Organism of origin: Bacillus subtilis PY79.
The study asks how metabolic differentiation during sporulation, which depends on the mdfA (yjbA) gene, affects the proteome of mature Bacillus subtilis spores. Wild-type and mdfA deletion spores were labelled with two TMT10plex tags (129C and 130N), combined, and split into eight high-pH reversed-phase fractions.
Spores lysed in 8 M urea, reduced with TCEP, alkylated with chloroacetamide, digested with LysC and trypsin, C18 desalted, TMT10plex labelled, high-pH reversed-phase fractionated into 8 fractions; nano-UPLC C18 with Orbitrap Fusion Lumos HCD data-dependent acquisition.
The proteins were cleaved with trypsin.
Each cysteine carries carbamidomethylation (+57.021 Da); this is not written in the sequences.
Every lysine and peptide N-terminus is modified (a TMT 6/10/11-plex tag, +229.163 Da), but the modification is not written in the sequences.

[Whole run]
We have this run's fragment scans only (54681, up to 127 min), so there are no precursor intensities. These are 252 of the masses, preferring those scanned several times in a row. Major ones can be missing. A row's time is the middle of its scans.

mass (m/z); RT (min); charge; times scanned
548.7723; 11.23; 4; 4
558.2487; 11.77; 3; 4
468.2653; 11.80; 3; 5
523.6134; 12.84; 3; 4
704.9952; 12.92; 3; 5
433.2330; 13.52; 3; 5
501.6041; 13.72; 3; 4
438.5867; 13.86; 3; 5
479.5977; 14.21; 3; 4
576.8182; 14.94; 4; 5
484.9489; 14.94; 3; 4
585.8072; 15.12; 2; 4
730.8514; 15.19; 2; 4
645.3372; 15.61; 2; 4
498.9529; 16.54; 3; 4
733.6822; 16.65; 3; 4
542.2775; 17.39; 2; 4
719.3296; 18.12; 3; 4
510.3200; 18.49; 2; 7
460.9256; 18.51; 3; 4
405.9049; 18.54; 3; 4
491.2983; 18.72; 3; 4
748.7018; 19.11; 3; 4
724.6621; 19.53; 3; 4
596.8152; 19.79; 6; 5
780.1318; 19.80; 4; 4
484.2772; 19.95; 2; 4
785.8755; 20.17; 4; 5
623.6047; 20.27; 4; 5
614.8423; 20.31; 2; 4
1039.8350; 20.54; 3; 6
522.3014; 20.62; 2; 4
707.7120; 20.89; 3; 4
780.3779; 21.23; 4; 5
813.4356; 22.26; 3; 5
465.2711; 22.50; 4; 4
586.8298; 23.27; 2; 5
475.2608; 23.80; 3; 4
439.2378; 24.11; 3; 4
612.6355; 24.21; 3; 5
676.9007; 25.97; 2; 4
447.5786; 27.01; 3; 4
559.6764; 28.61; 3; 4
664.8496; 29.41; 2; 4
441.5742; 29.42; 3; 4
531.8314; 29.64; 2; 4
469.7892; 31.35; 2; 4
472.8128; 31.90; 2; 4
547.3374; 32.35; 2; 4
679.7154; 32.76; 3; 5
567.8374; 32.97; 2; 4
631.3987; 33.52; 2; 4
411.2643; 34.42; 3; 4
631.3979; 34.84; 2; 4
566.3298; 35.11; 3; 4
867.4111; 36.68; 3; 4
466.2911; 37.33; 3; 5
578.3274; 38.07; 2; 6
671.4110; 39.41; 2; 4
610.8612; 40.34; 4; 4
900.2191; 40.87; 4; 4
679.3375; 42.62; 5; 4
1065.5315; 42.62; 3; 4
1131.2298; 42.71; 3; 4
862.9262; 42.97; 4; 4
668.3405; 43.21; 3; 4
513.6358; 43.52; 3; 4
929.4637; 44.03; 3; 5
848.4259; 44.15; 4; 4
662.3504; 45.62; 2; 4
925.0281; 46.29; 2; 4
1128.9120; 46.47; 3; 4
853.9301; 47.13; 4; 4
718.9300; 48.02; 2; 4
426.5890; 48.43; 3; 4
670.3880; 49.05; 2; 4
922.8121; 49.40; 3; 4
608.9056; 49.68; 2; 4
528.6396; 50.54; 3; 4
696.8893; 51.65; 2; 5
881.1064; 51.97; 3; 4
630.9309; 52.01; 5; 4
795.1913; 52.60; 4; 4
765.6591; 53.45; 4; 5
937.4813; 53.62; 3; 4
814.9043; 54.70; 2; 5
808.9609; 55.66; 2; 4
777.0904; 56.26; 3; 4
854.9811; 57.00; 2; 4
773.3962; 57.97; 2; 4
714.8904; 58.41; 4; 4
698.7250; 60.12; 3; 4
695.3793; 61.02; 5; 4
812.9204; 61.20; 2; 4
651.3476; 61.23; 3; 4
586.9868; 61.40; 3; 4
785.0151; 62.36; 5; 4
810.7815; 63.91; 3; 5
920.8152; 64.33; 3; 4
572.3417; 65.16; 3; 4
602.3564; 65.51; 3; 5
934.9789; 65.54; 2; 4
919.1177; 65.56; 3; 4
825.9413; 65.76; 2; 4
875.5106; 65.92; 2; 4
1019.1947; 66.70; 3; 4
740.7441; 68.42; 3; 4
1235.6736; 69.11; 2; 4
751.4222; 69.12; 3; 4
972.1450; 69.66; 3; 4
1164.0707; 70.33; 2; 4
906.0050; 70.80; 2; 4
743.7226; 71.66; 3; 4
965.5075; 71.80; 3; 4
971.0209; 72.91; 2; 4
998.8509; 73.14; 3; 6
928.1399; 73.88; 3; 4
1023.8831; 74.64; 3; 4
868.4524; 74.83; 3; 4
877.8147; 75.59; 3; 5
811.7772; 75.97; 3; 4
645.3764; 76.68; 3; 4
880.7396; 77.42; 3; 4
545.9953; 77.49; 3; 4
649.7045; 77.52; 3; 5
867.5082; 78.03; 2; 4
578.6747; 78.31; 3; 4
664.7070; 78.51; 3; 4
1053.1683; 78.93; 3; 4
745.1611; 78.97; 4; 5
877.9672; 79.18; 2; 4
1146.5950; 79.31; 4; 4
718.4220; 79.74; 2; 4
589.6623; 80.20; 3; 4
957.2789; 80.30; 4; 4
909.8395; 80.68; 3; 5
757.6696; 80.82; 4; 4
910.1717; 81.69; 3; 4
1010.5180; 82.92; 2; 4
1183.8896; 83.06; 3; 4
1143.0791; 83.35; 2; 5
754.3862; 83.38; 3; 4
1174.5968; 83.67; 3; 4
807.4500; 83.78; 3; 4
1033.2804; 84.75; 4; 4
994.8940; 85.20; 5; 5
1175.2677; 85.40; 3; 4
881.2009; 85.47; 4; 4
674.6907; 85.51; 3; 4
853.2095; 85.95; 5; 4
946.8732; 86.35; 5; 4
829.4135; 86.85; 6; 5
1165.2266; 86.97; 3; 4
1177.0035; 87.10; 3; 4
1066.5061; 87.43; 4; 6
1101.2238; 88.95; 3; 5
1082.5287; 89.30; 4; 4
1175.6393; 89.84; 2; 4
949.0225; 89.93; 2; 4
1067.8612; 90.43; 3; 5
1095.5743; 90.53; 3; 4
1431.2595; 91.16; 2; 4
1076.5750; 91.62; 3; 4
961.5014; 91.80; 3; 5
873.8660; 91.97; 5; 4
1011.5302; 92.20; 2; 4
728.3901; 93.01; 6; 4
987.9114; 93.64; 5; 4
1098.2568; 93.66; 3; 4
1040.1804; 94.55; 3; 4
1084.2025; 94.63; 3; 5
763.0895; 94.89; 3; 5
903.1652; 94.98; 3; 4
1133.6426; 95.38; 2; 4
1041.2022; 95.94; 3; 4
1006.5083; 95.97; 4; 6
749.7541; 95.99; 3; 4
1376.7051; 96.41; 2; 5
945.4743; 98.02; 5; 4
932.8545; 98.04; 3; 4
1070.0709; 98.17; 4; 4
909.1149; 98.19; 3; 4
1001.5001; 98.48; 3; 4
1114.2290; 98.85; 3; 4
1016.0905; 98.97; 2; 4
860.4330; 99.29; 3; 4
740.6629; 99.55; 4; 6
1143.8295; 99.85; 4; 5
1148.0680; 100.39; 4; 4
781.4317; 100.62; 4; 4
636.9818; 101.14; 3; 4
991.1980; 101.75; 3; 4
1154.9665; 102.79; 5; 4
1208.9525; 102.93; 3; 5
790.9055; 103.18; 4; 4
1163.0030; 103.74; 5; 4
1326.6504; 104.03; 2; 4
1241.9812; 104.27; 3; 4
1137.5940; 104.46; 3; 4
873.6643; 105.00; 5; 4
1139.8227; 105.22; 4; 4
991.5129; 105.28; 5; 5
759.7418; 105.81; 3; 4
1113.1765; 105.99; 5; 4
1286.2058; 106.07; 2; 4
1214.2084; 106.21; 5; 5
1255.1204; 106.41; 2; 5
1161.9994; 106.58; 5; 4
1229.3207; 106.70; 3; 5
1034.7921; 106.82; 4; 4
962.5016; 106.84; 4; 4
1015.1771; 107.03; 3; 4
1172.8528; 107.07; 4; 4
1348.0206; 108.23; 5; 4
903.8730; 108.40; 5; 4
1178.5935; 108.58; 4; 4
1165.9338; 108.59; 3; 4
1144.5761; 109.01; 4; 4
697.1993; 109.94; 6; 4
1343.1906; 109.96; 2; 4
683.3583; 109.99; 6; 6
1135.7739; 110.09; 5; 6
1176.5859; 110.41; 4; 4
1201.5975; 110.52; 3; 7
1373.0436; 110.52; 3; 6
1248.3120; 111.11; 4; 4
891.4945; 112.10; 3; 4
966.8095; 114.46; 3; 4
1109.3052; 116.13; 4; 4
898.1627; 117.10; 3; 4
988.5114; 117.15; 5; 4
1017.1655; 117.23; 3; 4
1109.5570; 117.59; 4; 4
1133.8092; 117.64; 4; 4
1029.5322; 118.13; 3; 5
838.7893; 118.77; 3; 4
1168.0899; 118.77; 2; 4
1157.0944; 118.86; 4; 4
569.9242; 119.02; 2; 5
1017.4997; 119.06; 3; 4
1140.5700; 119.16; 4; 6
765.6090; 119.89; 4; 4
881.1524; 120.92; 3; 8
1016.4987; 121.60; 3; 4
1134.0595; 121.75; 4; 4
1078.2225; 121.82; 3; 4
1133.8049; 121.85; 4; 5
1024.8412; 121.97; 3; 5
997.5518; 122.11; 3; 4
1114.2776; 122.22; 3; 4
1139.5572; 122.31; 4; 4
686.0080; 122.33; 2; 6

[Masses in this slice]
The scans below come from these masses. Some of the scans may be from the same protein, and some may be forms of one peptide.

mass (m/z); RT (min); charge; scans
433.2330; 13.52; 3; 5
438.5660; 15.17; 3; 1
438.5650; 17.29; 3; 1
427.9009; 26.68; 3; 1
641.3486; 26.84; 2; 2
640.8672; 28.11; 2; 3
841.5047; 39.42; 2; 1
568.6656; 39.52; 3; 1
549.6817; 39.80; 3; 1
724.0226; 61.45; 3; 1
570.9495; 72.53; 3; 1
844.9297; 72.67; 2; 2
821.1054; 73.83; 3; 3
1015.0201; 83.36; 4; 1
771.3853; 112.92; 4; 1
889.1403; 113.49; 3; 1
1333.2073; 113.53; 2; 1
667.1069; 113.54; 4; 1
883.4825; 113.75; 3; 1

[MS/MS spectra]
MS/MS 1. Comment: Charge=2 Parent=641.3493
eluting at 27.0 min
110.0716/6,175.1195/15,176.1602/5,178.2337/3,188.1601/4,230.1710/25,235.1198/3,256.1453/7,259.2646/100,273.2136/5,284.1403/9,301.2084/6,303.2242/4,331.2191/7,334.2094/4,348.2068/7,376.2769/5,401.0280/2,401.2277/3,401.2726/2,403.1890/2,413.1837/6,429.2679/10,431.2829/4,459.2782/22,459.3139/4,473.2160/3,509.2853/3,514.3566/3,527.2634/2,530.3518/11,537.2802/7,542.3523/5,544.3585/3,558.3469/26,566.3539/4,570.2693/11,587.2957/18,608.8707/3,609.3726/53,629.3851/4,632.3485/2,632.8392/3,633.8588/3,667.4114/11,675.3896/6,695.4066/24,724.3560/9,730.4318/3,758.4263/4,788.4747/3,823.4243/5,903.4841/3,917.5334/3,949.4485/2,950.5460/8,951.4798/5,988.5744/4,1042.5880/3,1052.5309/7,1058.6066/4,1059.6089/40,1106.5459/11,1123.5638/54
Ion assignments: {"175.12": "y1", "587.30": "y4", "724.36": "y5", "823.42": "y6", "951.48": "y7", "331.22": "b1", "459.28": "b2", "558.35": "b3", "695.41": "b4", "348.21": "b4²⁺", "473.22": "y3-NH3", "570.27": "y4-NH3", "303.22": "a1", "431.28": "a2", "530.35": "a3", "667.41": "a4", "632.35": "precursor-H2O²⁺", "632.84": "precursor-NH3²⁺", "413.18": "int PWE", "110.07": "imm H", "230.17": "whole tag"}
Leading candidate: TQVHPWER
Confidence: 99%
Could also be: none found
Source protein: Glutamine synthetase (glnA, P12425)

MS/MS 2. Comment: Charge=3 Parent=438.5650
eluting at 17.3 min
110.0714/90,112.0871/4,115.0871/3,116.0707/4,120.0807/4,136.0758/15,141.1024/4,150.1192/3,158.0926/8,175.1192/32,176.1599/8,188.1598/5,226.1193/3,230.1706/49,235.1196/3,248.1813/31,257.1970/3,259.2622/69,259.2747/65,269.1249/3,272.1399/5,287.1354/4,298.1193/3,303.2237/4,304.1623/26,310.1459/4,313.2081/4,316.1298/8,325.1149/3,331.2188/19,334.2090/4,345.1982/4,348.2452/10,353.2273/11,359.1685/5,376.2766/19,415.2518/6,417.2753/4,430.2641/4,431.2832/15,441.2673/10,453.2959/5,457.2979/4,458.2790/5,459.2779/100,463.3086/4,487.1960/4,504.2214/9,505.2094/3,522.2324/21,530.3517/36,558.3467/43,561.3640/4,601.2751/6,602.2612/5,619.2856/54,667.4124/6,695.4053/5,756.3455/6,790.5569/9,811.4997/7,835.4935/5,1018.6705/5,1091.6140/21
Compared with scan 1, this peptide measures about 31.99 Da heavier. Recurring here: that scan's b1, b2, b3, b4 and y1. Moved by the same mass: that scan's y4 to 619.29, y5 to 756.35.
Ion assignments: {"175.12": "y1", "304.16": "y2", "522.23": "y3", "619.29": "y4", "310.15": "y4²⁺", "756.35": "y5", "331.22": "b1", "459.28": "b2", "558.35": "b3", "695.41": "b4", "158.09": "y1-NH3", "287.14": "y2-NH3", "504.22": "y3-H2O", "505.21": "y3-NH3", "601.28": "y4-H2O", "602.26": "y4-NH3", "441.27": "b2-H2O", "303.22": "a1", "431.28": "a2", "530.35": "a3", "667.41": "a4", "235.12": "int HP", "316.13": "int PW(diox)", "110.07": "imm H", "112.09": "imm R-NH3", "230.17": "whole tag"}
Leading candidate: TQVHPW(diox)ER
Confidence: 90%
Could also be: none found
Source protein: Glutamine synthetase (glnA, P12425)

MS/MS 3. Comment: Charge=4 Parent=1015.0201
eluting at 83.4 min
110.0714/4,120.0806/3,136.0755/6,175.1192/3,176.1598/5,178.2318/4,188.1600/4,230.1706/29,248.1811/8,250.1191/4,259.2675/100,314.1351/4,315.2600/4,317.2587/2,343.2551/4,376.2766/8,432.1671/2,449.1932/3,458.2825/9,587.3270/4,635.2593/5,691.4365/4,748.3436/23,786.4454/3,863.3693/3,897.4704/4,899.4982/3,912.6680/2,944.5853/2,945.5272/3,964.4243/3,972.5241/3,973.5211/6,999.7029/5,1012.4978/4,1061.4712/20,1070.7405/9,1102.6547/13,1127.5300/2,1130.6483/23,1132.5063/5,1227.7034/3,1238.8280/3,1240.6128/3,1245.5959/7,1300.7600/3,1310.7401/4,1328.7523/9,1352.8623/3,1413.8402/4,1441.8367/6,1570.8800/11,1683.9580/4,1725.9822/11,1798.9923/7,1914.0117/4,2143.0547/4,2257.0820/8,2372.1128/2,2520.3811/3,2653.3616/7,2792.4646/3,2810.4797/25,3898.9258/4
Ion assignments: {"175.12": "y1", "449.19": "y3", "635.26": "y5", "748.34": "y6", "863.37": "y7", "964.42": "y8", "1061.47": "y9", "1132.51": "y10", "1245.60": "y11", "2257.08": "y18", "2372.11": "y19", "343.26": "b1", "458.28": "b2", "587.33": "b3", "944.59": "b4", "1130.65": "b6", "1227.70": "b7", "1328.75": "b8", "1441.84": "b9", "1570.88": "b10", "1683.96": "b11", "1798.99": "b12", "1914.01": "b13", "2810.48": "b19", "432.17": "y3-NH3", "1310.74": "b8-H2O", "2792.46": "b19-H2O", "315.26": "a1", "1102.65": "a6", "1300.76": "a8", "1413.84": "a9", "314.14": "int PTD", "120.08": "imm F", "136.08": "imm Y", "230.17": "whole tag"}
Leading candidate: LDEKGEPTLELN(deam)DKGGYFDLAPTDLGENCR as its M+2 isotope
Confidence: 90%
Could also be: none found
Source protein: Glutamine synthetase (glnA, P12425)

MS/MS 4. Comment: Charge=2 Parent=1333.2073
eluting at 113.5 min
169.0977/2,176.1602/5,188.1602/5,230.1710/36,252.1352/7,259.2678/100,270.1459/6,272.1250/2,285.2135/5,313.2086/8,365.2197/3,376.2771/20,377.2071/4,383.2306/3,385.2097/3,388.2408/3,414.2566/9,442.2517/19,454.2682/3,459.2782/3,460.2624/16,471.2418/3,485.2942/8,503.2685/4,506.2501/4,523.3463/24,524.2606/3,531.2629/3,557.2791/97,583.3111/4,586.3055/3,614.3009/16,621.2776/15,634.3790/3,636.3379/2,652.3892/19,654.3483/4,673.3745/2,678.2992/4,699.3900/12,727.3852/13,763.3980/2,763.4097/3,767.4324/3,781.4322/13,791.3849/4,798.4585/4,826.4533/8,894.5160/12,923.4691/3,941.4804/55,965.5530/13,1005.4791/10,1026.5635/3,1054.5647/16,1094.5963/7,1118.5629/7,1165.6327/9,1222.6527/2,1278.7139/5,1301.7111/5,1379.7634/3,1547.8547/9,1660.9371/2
Ion assignments: {"376.28": "y1", "523.35": "y2", "652.39": "y3", "781.43": "y4", "894.52": "y5", "965.55": "y6", "1094.60": "y7", "1165.63": "y8", "1278.71": "y9", "1379.76": "y10", "1547.85": "y12", "1660.94": "y13", "377.21": "b1", "506.25": "b2", "621.28": "b3", "678.30": "b4", "791.38": "b5", "1005.48": "b7", "1118.56": "b8", "634.38": "y3-H2O", "442.25": "b2-CH4SO", "557.28": "b3-CH4SO", "614.30": "b4-CH4SO", "727.39": "b5-CH4SO", "826.45": "b6-CH4SO", "941.48": "b7-CH4SO", "1054.56": "b8-CH4SO", "1222.65": "b10-CH4SO", "252.14": "int PAT-H2O", "270.15": "int PAT", "272.13": "int AEA", "383.23": "int LPAT", "385.21": "int N(deam)GIV", "454.27": "int PATLA", "583.31": "int PATLAE", "230.17": "whole tag"}
Leading candidate: M(ox)EN(deam)GIVDLPATLAEALEEFK
Confidence: 99%
Could also be: none found
Source protein: Glutamine synthetase (glnA, P12425)

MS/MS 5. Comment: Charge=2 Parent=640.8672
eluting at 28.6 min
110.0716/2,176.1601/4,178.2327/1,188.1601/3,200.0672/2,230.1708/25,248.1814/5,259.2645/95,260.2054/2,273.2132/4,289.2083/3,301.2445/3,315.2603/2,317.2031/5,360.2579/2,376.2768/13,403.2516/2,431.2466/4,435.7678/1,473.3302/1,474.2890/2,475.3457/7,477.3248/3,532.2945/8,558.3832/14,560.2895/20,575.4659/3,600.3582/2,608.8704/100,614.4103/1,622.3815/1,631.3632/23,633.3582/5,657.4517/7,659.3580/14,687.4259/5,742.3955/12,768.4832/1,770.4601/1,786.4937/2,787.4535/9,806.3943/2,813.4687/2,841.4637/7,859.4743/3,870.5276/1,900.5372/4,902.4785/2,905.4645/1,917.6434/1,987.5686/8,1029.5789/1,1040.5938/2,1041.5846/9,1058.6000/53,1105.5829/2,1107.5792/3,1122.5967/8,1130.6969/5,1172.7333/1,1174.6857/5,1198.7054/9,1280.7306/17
Ion assignments: {"376.28": "y1", "475.35": "y2", "622.38": "y3", "317.20": "b1", "431.25": "b2", "560.29": "b3", "659.36": "b4", "806.39": "b5", "905.46": "b6", "558.38": "y3-CH4SO", "657.45": "y4-CH4SO", "786.49": "y5-CH4SO", "900.54": "y6-CH4SO", "742.40": "b5-CH4SO", "841.46": "b6-CH4SO", "289.21": "a1", "403.25": "a2", "532.29": "a3", "631.36": "a4", "608.87": "precursor-CH4SO²⁺", "1280.73": "precursor", "230.17": "whole tag"}
Leading candidate: SNEVM(ox)VK
Confidence: 90%
Could also be: none found
Source protein: Glutamine synthetase (glnA, P12425)

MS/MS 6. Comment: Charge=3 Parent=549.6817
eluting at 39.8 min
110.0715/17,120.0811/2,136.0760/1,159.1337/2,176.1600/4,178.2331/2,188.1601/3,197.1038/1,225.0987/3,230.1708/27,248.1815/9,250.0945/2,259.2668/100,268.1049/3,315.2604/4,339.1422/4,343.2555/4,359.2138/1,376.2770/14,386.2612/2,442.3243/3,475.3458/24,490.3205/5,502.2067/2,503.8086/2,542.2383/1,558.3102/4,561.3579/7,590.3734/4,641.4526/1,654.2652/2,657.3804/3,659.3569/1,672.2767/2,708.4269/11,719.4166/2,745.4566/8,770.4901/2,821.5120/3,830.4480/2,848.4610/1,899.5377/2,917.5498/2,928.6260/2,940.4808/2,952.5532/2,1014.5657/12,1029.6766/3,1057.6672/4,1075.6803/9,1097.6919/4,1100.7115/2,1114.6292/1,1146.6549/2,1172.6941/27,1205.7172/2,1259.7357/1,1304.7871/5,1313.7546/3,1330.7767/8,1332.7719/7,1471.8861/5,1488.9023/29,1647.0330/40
Ion assignments: {"376.28": "y1", "475.35": "y2", "590.37": "y3", "719.42": "y4", "848.46": "y5", "1205.72": "y6", "1304.79": "y7", "343.26": "b1", "442.32": "b2", "928.63": "b4", "1057.67": "b5", "1172.69": "b6", "830.45": "y5-H2O", "315.26": "a1", "1029.68": "a5", "1647.03": "precursor", "230.17": "whole tag"}
Leading candidate: LVKEEN(deam)VK
Confidence: 99%
Could also be: none found
Source protein: Glutamine synthetase (glnA, P12425)

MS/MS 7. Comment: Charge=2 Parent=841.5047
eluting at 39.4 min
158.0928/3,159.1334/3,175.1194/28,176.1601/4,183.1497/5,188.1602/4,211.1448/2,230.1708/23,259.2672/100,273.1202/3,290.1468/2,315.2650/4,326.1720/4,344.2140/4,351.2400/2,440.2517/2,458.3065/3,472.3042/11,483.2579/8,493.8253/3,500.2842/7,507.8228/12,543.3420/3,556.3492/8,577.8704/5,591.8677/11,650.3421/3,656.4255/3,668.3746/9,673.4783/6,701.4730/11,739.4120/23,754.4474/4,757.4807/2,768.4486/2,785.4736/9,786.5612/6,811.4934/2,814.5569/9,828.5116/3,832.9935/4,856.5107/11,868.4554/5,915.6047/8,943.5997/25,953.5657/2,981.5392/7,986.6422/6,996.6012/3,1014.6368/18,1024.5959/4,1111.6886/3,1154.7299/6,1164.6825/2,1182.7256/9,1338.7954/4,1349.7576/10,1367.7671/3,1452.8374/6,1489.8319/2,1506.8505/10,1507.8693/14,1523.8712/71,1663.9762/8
Ion assignments: {"175.12": "y1", "290.15": "y2", "500.28": "y4", "668.37": "y6", "739.41": "y7", "868.46": "y8", "981.54": "y9", "1338.80": "y10", "344.21": "b1", "701.47": "b2", "814.56": "b3", "943.60": "b4", "1014.64": "b5", "507.82": "b5²⁺", "1111.69": "b6", "556.35": "b6²⁺", "1182.73": "b7", "591.87": "b7²⁺", "754.45": "b10²⁺", "158.09": "y1-NH3", "273.12": "y2-NH3", "483.26": "y4-NH3", "673.48": "a2", "786.56": "a3", "915.60": "a4", "986.64": "a5", "1154.73": "a7", "832.99": "precursor-NH3²⁺", "183.15": "int PI-CO", "211.14": "int PI", "326.17": "int PID", "230.17": "whole tag"}
Leading candidate: NKLEAPAPIDR
Confidence: 99%
Could also be: none found
Source protein: Glutamine synthetase (glnA, P12425)

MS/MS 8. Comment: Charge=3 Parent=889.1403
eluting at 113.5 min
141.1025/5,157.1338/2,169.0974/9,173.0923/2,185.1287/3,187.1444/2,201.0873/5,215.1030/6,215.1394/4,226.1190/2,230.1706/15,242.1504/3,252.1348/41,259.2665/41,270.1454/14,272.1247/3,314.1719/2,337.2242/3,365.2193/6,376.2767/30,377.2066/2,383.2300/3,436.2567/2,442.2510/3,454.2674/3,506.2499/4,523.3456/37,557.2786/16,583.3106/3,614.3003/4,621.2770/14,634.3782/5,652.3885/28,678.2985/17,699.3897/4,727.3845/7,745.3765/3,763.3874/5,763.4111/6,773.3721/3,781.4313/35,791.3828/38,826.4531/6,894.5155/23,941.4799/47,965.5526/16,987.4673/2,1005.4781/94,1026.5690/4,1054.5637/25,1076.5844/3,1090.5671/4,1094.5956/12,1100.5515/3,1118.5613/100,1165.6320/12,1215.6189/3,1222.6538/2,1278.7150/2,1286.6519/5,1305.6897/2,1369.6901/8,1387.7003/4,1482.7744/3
The same neutral mass as scan 4, at another charge and at about the same time. Shared peaks include that scan's y2, y3, y4, y5, y6, y7, y8 and y9.
Ion assignments: {"376.28": "y1", "523.35": "y2", "652.39": "y3", "781.43": "y4", "894.52": "y5", "965.55": "y6", "1094.60": "y7", "1165.63": "y8", "1278.72": "y9", "377.21": "b1", "506.25": "b2", "621.28": "b3", "678.30": "b4", "791.38": "b5", "1005.48": "b7", "1118.56": "b8", "1215.62": "b9", "1286.65": "b10", "1387.70": "b11", "634.38": "y3-H2O", "1076.58": "y7-H2O", "442.25": "b2-CH4SO", "557.28": "b3-CH4SO", "614.30": "b4-CH4SO", "727.38": "b5-CH4SO", "773.37": "b5-H2O", "826.45": "b6-CH4SO", "941.48": "b7-CH4SO", "987.47": "b7-H2O", "1054.56": "b8-CH4SO", "1100.55": "b8-H2O", "1222.65": "b10-CH4SO", "1369.69": "b11-H2O", "1482.77": "b12-H2O", "763.39": "a5", "1090.57": "a8", "141.10": "int PA-CO", "157.13": "int LA-CO", "169.10": "int PA", "173.09": "int AT", "185.13": "int LA", "187.14": "int TL-CO", "201.09": "int AE", "215.10": "int VD", "215.14": "int TL", "252.13": "int PAT-H2O", "270.15": "int PAT", "272.12": "int AEA", "314.17": "int LAE", "383.23": "int LPAT", "454.27": "int PATLA", "583.31": "int PATLAE", "230.17": "whole tag"}
Leading candidate: M(ox)EN(deam)GIVDLPATLAEALEEFK
Confidence: 99%
Could also be: none found
Source protein: Glutamine synthetase (glnA, P12425)

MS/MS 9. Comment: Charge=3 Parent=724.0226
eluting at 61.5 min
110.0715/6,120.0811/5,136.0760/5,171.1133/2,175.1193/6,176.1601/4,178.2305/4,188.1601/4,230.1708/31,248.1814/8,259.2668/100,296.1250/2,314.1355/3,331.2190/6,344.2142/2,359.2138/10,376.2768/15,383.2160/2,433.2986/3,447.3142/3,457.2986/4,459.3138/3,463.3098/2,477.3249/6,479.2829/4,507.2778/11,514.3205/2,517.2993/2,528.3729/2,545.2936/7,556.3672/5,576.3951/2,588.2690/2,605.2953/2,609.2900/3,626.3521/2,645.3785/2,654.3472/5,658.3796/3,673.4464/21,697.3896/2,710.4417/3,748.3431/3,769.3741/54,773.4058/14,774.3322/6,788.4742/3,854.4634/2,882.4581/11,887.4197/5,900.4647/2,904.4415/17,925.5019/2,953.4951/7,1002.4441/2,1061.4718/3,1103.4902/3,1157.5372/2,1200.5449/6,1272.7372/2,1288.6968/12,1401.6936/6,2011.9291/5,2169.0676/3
Ion assignments: {"175.12": "y1", "331.22": "y2", "605.30": "y4", "904.44": "y7", "609.29": "y10²⁺", "1401.69": "y12", "344.21": "b2", "507.28": "b3", "654.35": "b4", "769.37": "b5", "882.46": "b6", "953.50": "b7", "588.27": "y4-NH3", "774.33": "y6-NH3", "887.42": "y7-NH3", "1002.44": "y8-NH3", "1103.49": "y9-NH3", "1200.54": "y10-NH3", "479.28": "a3", "626.35": "a4", "854.46": "a6", "925.50": "a7", "296.13": "int PTD-H2O", "314.14": "int PTD", "120.08": "imm F", "136.08": "imm Y", "230.17": "whole tag"}
Leading candidate: GGYFDLAPTDLGENCRR
Confidence: 99%
Could also be: none found
Source protein: Glutamine synthetase (glnA, P12425)
Probable second peptide in the scan: EWIDPVTK (2+), giving y1 376.28, y2 477.32, b2 545.29, y3 576.40, b3 658.38, y4 673.45, b4 773.41, y5 788.47

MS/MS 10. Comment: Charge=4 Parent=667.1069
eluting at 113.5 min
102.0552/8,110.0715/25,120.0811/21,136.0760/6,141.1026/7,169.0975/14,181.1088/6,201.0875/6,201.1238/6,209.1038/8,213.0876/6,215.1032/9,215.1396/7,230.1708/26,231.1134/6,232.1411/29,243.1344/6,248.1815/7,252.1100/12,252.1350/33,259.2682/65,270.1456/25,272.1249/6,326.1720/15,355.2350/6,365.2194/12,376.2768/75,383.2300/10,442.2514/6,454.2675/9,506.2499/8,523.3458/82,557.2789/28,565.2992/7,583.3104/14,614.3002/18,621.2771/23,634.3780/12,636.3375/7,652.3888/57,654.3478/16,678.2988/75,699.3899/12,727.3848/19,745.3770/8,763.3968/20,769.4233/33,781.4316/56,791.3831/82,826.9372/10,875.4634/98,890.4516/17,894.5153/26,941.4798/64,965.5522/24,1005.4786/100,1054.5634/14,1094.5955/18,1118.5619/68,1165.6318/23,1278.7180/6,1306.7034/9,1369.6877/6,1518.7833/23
The same neutral mass as scan 8, at another charge and at about the same time. The peaks in common include scan 8's y2, y3, y4, y5, y6, y7, y8 and y9.
Ion assignments: {"376.28": "y1", "523.35": "y2", "652.39": "y3", "781.43": "y4", "894.52": "y5", "965.55": "y6", "1094.60": "y7", "1165.63": "y8", "1278.72": "y9", "506.25": "b2", "621.28": "b3", "678.30": "b4", "791.38": "b5", "890.45": "b6", "1005.48": "b7", "1118.56": "b8", "634.38": "y3-H2O", "442.25": "b2-CH4SO", "557.28": "b3-CH4SO", "614.30": "b4-CH4SO", "727.38": "b5-CH4SO", "941.48": "b7-CH4SO", "1054.56": "b8-CH4SO", "1369.69": "b11-H2O", "141.10": "int PA-CO", "169.10": "int PA", "201.09": "int AE", "215.10": "int VD", "215.14": "int TL", "243.13": "int LE", "252.14": "int PAT-H2O", "270.15": "int PAT", "272.12": "int AEA", "326.17": "int DLP", "383.23": "int LPAT", "454.27": "int PATLA", "583.31": "int PATLAE", "102.06": "imm E", "120.08": "imm F", "230.17": "whole tag"}
Leading candidate: M(ox)EN(deam)GIVDLPATLAEALEEFK
Confidence: 99%
Could also be: none found
Source protein: Glutamine synthetase (glnA, P12425)

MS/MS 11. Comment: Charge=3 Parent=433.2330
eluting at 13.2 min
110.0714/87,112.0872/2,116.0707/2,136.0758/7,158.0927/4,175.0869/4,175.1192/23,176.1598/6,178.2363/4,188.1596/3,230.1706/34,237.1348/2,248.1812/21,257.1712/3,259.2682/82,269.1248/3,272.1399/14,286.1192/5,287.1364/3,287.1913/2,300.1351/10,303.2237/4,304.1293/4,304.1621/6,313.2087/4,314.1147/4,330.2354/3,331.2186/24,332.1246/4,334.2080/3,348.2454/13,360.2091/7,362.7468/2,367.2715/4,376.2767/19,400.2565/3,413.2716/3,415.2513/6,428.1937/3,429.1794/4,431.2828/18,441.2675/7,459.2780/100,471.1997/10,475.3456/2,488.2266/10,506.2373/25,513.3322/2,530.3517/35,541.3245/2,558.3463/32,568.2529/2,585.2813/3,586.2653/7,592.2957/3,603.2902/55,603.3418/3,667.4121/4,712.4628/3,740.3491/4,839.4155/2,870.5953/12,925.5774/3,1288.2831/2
Compared with scan 1, this peptide measures about 15.99 Da heavier. The peaks in common include scan 1's b1, b2, b3 and y1. Shifted by that mass: that scan's y4 to 603.29, y5 to 740.35, y6 to 839.42.
Ion assignments: {"175.12": "y1", "304.16": "y2", "506.24": "y3", "603.29": "y4", "740.35": "y5", "839.42": "y6", "331.22": "b1", "459.28": "b2", "558.35": "b3", "158.09": "y1-NH3", "287.14": "y2-NH3", "488.23": "y3-H2O", "585.28": "y4-H2O", "586.27": "y4-NH3", "441.27": "b2-H2O", "541.32": "b3-NH3", "303.22": "a1", "431.28": "a2", "530.35": "a3", "237.13": "int VH", "272.14": "int PW(ox)-CO", "300.14": "int PW(ox)", "304.13": "int W(ox)E-CO", "314.11": "int W(ox)E-H2O", "332.12": "int W(ox)E", "429.18": "int PW(ox)E", "110.07": "imm H", "112.09": "imm R-NH3", "230.17": "whole tag"}
Leading candidate: TQVHPW(ox)ER
Confidence: 75%
Could also be: none found
Source protein: Glutamine synthetase (glnA, P12425), if the peptide is right

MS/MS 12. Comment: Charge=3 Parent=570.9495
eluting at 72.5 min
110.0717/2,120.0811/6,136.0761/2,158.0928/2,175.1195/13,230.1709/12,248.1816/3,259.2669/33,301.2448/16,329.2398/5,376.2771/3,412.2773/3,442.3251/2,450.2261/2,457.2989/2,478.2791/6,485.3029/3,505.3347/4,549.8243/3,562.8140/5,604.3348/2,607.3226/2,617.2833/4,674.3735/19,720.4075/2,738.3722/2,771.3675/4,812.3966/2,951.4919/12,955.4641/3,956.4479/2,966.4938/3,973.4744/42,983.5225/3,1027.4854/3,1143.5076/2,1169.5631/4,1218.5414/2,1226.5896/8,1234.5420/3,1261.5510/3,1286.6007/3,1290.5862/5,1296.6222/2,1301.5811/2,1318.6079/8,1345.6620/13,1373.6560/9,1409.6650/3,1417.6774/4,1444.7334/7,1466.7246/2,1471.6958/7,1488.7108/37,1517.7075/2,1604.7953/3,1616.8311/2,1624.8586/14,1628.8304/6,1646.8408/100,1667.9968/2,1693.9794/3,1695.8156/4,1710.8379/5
Ion assignments: {"175.12": "y1", "478.28": "y4", "607.32": "y5", "720.41": "y6", "951.49": "y9", "329.24": "b1", "1290.59": "b10", "158.09": "y1-NH3", "1218.54": "y11-NH3", "1318.61": "y12-CH4SO", "412.28": "b2-CH4SO", "1169.56": "b9-CH4SO", "1226.59": "b10-CH4SO", "1373.66": "b11-CH4SO", "301.24": "a1", "1710.84": "precursor", "120.08": "imm F", "230.17": "whole tag"}
Leading candidate: VM(ox)FDGSSIEGFVR with a sodium ion in place of a proton (+21.982 Da); the site is not settled
Confidence: 40%
Could also be: none found
Source protein: Glutamine synthetase (glnA, P12425), if the peptide is right

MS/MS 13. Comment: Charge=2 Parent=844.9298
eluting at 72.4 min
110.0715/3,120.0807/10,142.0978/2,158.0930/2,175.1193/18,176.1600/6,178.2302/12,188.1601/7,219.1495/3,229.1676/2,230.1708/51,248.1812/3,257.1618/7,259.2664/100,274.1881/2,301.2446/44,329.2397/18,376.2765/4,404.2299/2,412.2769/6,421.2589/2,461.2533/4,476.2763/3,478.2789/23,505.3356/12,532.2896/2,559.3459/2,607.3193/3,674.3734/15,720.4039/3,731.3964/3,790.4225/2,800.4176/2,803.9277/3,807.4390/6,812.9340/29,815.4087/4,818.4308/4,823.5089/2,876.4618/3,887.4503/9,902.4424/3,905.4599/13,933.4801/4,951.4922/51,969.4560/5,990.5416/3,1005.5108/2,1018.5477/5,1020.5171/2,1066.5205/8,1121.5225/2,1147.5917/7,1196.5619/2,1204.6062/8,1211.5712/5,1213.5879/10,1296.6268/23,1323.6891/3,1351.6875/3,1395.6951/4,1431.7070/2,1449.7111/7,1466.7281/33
Ion assignments: {"175.12": "y1", "274.19": "y2", "421.26": "y3", "478.28": "y4", "607.32": "y5", "720.40": "y6", "807.44": "y7", "951.49": "y9", "1066.52": "y10", "1213.59": "y11", "329.24": "b1", "476.28": "b2", "969.46": "b7", "158.09": "y1-NH3", "257.16": "y2-NH3", "404.23": "y3-NH3", "461.25": "y4-NH3", "876.46": "y8-H2O", "933.48": "y9-H2O", "1196.56": "y11-NH3", "1296.63": "y12-CH4SO", "412.28": "b2-CH4SO", "559.35": "b3-CH4SO", "674.37": "b4-CH4SO", "731.40": "b5-CH4SO", "818.43": "b6-CH4SO", "905.46": "b7-CH4SO", "1018.55": "b8-CH4SO", "1147.59": "b9-CH4SO", "1204.61": "b10-CH4SO", "301.24": "a1", "812.93": "precursor-CH4SO²⁺", "120.08": "imm F", "230.17": "whole tag"}
Leading candidate: VM(ox)FDGSSIEGFVR
Confidence: 99%
Could also be: none found
Source protein: Glutamine synthetase (glnA, P12425)

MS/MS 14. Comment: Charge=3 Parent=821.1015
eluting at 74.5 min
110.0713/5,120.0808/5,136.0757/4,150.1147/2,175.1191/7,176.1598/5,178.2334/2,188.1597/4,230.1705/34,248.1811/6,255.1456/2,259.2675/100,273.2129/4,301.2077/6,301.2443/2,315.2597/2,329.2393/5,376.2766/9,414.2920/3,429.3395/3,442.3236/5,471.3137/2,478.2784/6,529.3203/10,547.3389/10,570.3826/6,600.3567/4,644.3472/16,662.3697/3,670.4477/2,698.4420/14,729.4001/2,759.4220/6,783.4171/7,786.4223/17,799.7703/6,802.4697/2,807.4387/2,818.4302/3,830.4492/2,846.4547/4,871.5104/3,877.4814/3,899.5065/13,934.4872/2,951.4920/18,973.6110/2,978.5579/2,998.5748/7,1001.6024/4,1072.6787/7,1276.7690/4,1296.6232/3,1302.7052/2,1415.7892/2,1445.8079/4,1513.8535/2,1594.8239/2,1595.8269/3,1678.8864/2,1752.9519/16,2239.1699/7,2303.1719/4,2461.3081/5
Ion assignments: {"175.12": "y1", "478.28": "y4", "807.44": "y7", "951.49": "y9", "301.21": "b1", "414.29": "b2", "529.32": "b3", "644.35": "b4", "1001.60": "b5", "1296.62": "y12-CH4SO", "1752.95": "y14-CH4SO", "1445.81": "b9-CH4SO", "818.43": "b11-H2O²⁺", "273.21": "a1", "973.61": "a5", "120.08": "imm F", "230.17": "whole tag"}
Leading candidate: ALDN(deam)KVM(ox)FDGSSIEGFVR as its M+1 isotope
Confidence: 85%
Could also be: none found
Source protein: Glutamine synthetase (glnA, P12425)

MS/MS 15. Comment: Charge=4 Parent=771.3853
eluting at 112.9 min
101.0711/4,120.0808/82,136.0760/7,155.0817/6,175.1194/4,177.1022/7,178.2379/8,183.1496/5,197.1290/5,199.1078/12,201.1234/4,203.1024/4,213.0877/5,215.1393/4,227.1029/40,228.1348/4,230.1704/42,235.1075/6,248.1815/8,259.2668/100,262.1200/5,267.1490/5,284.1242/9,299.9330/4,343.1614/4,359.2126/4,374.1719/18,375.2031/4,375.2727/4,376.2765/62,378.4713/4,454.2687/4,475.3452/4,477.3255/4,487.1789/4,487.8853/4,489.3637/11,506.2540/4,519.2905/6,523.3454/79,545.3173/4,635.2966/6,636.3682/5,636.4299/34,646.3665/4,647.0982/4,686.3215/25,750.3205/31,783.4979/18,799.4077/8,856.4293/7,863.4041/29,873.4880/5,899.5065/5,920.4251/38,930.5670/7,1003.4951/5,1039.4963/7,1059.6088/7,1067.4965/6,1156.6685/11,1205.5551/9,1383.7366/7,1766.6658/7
Ion assignments: {"376.28": "y1", "523.35": "y2", "636.43": "y3", "783.50": "y4", "930.57": "y5", "1059.61": "y6", "1156.67": "y7", "359.21": "b1", "506.25": "b2", "635.30": "b3", "750.32": "b4", "863.40": "b5", "920.43": "b6", "1067.50": "b7", "686.32": "b4-CH4SO", "799.41": "b5-CH4SO", "856.43": "b6-CH4SO", "1003.50": "b7-CH4SO", "1205.56": "b9-CH4SO", "1039.50": "a7", "155.08": "int GP", "199.11": "int PE-CO", "227.10": "int PE", "228.13": "int NL", "235.11": "int FS", "262.12": "int FN", "284.12": "int GPE", "374.17": "int PEF", "375.20": "int FNL", "120.08": "imm F", "230.17": "whole tag"}
Leading candidate: EM(ox)EDLGFSDFNLGPEPEFFLFK
Confidence: 99%
Could also be: none found
Source protein: Glutamine synthetase (glnA, P12425)

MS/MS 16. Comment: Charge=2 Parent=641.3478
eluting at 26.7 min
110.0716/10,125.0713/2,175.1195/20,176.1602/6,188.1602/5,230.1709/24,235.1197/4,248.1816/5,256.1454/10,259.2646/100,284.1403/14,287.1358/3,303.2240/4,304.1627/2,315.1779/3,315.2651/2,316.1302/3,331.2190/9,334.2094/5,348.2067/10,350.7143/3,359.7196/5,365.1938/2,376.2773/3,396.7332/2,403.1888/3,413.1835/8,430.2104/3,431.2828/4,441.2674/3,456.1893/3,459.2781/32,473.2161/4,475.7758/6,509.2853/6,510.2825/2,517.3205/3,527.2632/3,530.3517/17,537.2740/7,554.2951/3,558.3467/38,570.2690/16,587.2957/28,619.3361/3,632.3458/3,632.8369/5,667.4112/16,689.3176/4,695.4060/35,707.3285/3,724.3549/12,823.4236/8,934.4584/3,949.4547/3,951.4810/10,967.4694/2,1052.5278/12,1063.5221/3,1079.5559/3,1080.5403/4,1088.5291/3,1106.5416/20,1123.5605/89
The same precursor as scan 1 and at about the same time. The peaks in common include scan 1's b3, b4, b4²⁺, y1, y4, y5, y6 and y7.
Ion assignments: {"175.12": "y1", "304.16": "y2", "587.30": "y4", "724.35": "y5", "823.42": "y6", "951.48": "y7", "331.22": "b1", "459.28": "b2", "558.35": "b3", "695.41": "b4", "348.21": "b4²⁺", "396.73": "b5²⁺", "554.30": "b7²⁺", "287.14": "y2-NH3", "473.22": "y3-NH3", "570.27": "y4-NH3", "707.33": "y5-NH3", "934.46": "y7-NH3", "441.27": "b2-H2O", "303.22": "a1", "431.28": "a2", "530.35": "a3", "667.41": "a4", "632.35": "precursor-H2O²⁺", "632.84": "precursor-NH3²⁺", "235.12": "int HP", "256.15": "int PW-CO", "284.14": "int PW", "316.13": "int WE", "365.19": "int QVH", "413.18": "int PWE", "110.07": "imm H", "230.17": "whole tag"}
Leading candidate: TQVHPWER
Confidence: 99%
Could also be: none found
Source protein: Glutamine synthetase (glnA, P12425)

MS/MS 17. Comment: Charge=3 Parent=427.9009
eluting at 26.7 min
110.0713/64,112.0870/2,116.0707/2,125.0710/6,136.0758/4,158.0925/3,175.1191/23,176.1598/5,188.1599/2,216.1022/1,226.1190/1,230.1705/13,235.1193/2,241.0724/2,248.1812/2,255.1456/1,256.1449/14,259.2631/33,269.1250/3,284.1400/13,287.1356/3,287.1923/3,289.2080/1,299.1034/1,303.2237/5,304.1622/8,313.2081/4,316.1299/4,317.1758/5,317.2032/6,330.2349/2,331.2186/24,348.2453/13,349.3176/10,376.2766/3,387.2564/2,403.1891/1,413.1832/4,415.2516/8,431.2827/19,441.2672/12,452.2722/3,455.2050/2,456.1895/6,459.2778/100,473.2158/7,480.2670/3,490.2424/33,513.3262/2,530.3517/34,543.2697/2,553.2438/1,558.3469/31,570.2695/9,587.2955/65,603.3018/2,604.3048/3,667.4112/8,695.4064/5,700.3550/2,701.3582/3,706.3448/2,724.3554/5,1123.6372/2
Same neutral mass as scan 16, at another charge and at about the same time. The peaks in common include scan 16's b1, b2, b3, b4, y1, y2, y4 and y5.
Ion assignments: {"175.12": "y1", "304.16": "y2", "490.24": "y3", "587.30": "y4", "724.36": "y5", "331.22": "b1", "459.28": "b2", "558.35": "b3", "695.41": "b4", "158.09": "y1-NH3", "287.14": "y2-NH3", "473.22": "y3-NH3", "570.27": "y4-NH3", "706.34": "y5-H2O", "441.27": "b2-H2O", "303.22": "a1", "431.28": "a2", "530.35": "a3", "667.41": "a4", "235.12": "int HP", "256.14": "int PW-CO", "284.14": "int PW", "316.13": "int WE", "413.18": "int PWE", "110.07": "imm H", "112.09": "imm R-NH3", "230.17": "whole tag"}
Leading candidate: TQVHPWER
Confidence: 99%
Could also be: none found
Source protein: Glutamine synthetase (glnA, P12425)

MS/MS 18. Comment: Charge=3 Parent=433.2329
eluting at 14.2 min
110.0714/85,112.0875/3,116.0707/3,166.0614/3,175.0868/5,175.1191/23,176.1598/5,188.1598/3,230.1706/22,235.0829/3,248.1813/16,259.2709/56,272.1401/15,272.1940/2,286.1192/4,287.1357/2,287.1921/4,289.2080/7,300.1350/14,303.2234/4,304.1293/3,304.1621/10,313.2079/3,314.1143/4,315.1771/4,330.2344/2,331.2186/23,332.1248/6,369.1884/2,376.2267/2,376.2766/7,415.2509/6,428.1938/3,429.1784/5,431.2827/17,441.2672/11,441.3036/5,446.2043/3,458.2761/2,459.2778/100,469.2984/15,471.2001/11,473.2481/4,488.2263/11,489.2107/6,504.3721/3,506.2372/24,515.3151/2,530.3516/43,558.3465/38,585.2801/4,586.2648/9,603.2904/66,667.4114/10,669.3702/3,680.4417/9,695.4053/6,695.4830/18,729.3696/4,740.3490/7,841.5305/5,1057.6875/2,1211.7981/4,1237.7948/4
Relative to scan 1, this peptide measures about 15.99 Da heavier. The peaks in common include scan 1's b1, b2, b3, b4 and y1. Moved by the same mass: that scan's y4 to 603.29, y5 to 740.35.
Ion assignments: {"175.12": "y1", "304.16": "y2", "506.24": "y3", "603.29": "y4", "740.35": "y5", "331.22": "b1", "459.28": "b2", "558.35": "b3", "695.41": "b4", "287.14": "y2-NH3", "488.23": "y3-H2O", "489.21": "y3-NH3", "585.28": "y4-H2O", "586.26": "y4-NH3", "441.27": "b2-H2O", "303.22": "a1", "431.28": "a2", "530.35": "a3", "667.41": "a4", "272.14": "int PW(ox)-CO", "300.14": "int PW(ox)", "304.13": "int W(ox)E-CO", "314.11": "int W(ox)E-H2O", "332.12": "int W(ox)E", "429.18": "int PW(ox)E", "110.07": "imm H", "112.09": "imm R-NH3", "230.17": "whole tag"}
Leading candidate: TQVHPW(ox)ER
Confidence: 75%
Could also be: none found
Source protein: Glutamine synthetase (glnA, P12425), if the peptide is right

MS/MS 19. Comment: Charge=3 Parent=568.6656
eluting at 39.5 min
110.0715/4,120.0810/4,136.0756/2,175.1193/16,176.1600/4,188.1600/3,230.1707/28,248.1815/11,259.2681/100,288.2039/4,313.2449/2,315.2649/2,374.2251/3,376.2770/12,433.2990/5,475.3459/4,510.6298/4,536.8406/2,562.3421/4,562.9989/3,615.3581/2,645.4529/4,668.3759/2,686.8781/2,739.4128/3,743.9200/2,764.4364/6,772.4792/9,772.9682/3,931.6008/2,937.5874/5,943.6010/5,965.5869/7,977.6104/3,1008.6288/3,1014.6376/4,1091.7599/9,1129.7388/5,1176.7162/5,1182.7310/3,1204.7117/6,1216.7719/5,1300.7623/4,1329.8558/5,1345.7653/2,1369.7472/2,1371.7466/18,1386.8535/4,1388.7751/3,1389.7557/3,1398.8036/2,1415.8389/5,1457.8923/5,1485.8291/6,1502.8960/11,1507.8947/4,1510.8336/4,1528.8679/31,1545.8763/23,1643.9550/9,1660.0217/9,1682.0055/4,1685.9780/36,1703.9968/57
Ion assignments: {"175.12": "y1", "668.38": "y6", "739.41": "y7", "965.59": "b4", "1204.71": "b7", "937.59": "a4", "1176.72": "a7", "1704.00": "precursor", "230.17": "whole tag"}
Leading candidate: NKLEAPAPIDR, carrying a sodium ion in place of a proton (+21.982 Da) at an undetermined site
Confidence: 30%
Could also be: none found
Source protein: Glutamine synthetase (glnA, P12425), if the peptide is right

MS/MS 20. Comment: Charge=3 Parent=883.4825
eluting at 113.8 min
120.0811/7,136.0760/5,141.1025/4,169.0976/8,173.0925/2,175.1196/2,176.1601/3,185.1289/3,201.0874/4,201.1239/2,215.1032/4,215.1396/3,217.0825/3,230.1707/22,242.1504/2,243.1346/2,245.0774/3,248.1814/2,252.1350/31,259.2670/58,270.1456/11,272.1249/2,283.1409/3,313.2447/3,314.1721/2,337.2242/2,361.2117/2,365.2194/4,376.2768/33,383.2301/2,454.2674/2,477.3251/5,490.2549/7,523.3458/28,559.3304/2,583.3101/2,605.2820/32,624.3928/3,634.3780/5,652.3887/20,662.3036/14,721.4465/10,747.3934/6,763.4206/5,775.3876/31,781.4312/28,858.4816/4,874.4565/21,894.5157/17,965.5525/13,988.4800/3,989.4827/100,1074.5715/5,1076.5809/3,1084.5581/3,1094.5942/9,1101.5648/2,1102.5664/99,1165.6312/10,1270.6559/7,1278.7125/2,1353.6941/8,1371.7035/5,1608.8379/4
Relative to scan 10, the neutral mass is about 16.97 Da lighter. The peaks in common include that scan's y2, y3, y4, y5, y6, y7, y8 and y9.
Ion assignments: {"376.28": "y1", "523.35": "y2", "652.39": "y3", "781.43": "y4", "894.52": "y5", "965.55": "y6", "1094.59": "y7", "1165.63": "y8", "1278.71": "y9", "361.21": "b1", "490.25": "b2", "634.38": "y3-H2O", "763.42": "y4-H2O", "1076.58": "y7-H2O", "1084.56": "b8-NH3", "1353.69": "b11-NH3", "252.14": "int PAT-H2O", "270.15": "int PAT", "272.12": "int AEA", "314.17": "int LAE", "383.23": "int LPAT", "454.27": "int PATLA", "583.31": "int PATLAE", "120.08": "imm F", "230.17": "whole tag"}
Leading candidate: MENGIVDLPATLAEALEEFK
Confidence: 99%
Could also be: none found
Source protein: Glutamine synthetase (glnA, P12425)

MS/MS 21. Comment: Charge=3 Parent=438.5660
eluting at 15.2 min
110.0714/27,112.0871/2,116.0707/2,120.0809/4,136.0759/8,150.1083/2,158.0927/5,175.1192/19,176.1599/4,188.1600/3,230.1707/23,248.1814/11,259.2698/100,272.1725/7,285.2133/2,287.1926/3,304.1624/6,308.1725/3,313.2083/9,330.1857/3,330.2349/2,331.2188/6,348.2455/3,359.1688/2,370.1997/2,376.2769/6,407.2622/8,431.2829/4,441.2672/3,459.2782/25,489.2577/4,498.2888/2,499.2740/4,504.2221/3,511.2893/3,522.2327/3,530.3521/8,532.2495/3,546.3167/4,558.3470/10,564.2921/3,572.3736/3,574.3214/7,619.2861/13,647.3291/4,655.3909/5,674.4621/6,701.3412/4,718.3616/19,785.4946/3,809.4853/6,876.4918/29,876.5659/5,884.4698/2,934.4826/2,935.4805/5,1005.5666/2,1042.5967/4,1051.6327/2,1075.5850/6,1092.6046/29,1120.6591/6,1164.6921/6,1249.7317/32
The same precursor as scan 2, but 2 min earlier. Shared peaks include that scan's b1, b2, b3, y1, y2, y3 and y4.
Ion assignments: {"175.12": "y1", "304.16": "y2", "522.23": "y3", "619.29": "y4", "331.22": "b1", "459.28": "b2", "558.35": "b3", "158.09": "y1-NH3", "504.22": "y3-H2O", "441.27": "b2-H2O", "431.28": "a2", "530.35": "a3", "110.07": "imm H", "112.09": "imm R-NH3", "230.17": "whole tag"}
Leading candidate: TQVHPW(diox)ER
Confidence: 90%
Could also be: none found
Source protein: Glutamine synthetase (glnA, P12425)

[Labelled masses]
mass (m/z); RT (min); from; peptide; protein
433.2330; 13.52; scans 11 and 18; TQVHPW(ox)ER (uncertain); glnA, if the peptide is right
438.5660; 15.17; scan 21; TQVHPW(diox)ER; glnA
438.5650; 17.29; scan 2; TQVHPW(diox)ER; glnA
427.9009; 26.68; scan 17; TQVHPWER; glnA
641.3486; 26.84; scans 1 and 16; TQVHPWER; glnA
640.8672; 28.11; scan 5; SNEVM(ox)VK; glnA
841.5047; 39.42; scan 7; NKLEAPAPIDR; glnA
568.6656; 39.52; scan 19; NKLEAPAPIDR with a sodium ion in place of a proton (+21.982 Da); the site is not settled (only a guess); glnA, if the peptide is right
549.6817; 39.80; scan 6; LVKEEN(deam)VK; glnA
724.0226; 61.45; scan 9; GGYFDLAPTDLGENCRR; glnA
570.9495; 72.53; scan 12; VM(ox)FDGSSIEGFVR + a sodium ion in place of a proton (+21.982 Da) (site open) (only a guess); glnA, if the peptide is right
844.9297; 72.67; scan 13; VM(ox)FDGSSIEGFVR; glnA
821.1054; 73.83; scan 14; ALDN(deam)KVM(ox)FDGSSIEGFVR as its M+1 isotope; glnA
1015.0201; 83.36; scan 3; LDEKGEPTLELN(deam)DKGGYFDLAPTDLGENCR as its M+2 isotope; glnA
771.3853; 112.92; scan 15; EM(ox)EDLGFSDFNLGPEPEFFLFK; glnA
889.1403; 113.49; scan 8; M(ox)EN(deam)GIVDLPATLAEALEEFK; glnA
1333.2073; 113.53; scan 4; M(ox)EN(deam)GIVDLPATLAEALEEFK; glnA
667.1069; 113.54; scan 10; M(ox)EN(deam)GIVDLPATLAEALEEFK; glnA
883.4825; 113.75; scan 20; MENGIVDLPATLAEALEEFK; glnA

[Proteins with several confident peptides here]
- Scans 1, 2, 3, 4, 5, 6, 7, 8, 9, 10, 13, 14, 15, 16, 17, 20 and 21: 10 peptides of Glutamine synthetase (glnA, P12425). These scans cover residues 12-19, 45-62, 118-170, 360-370, 381-407 and 430-437 of its 444 residues. Scans 11, 12, 18 and 19 may belong here too.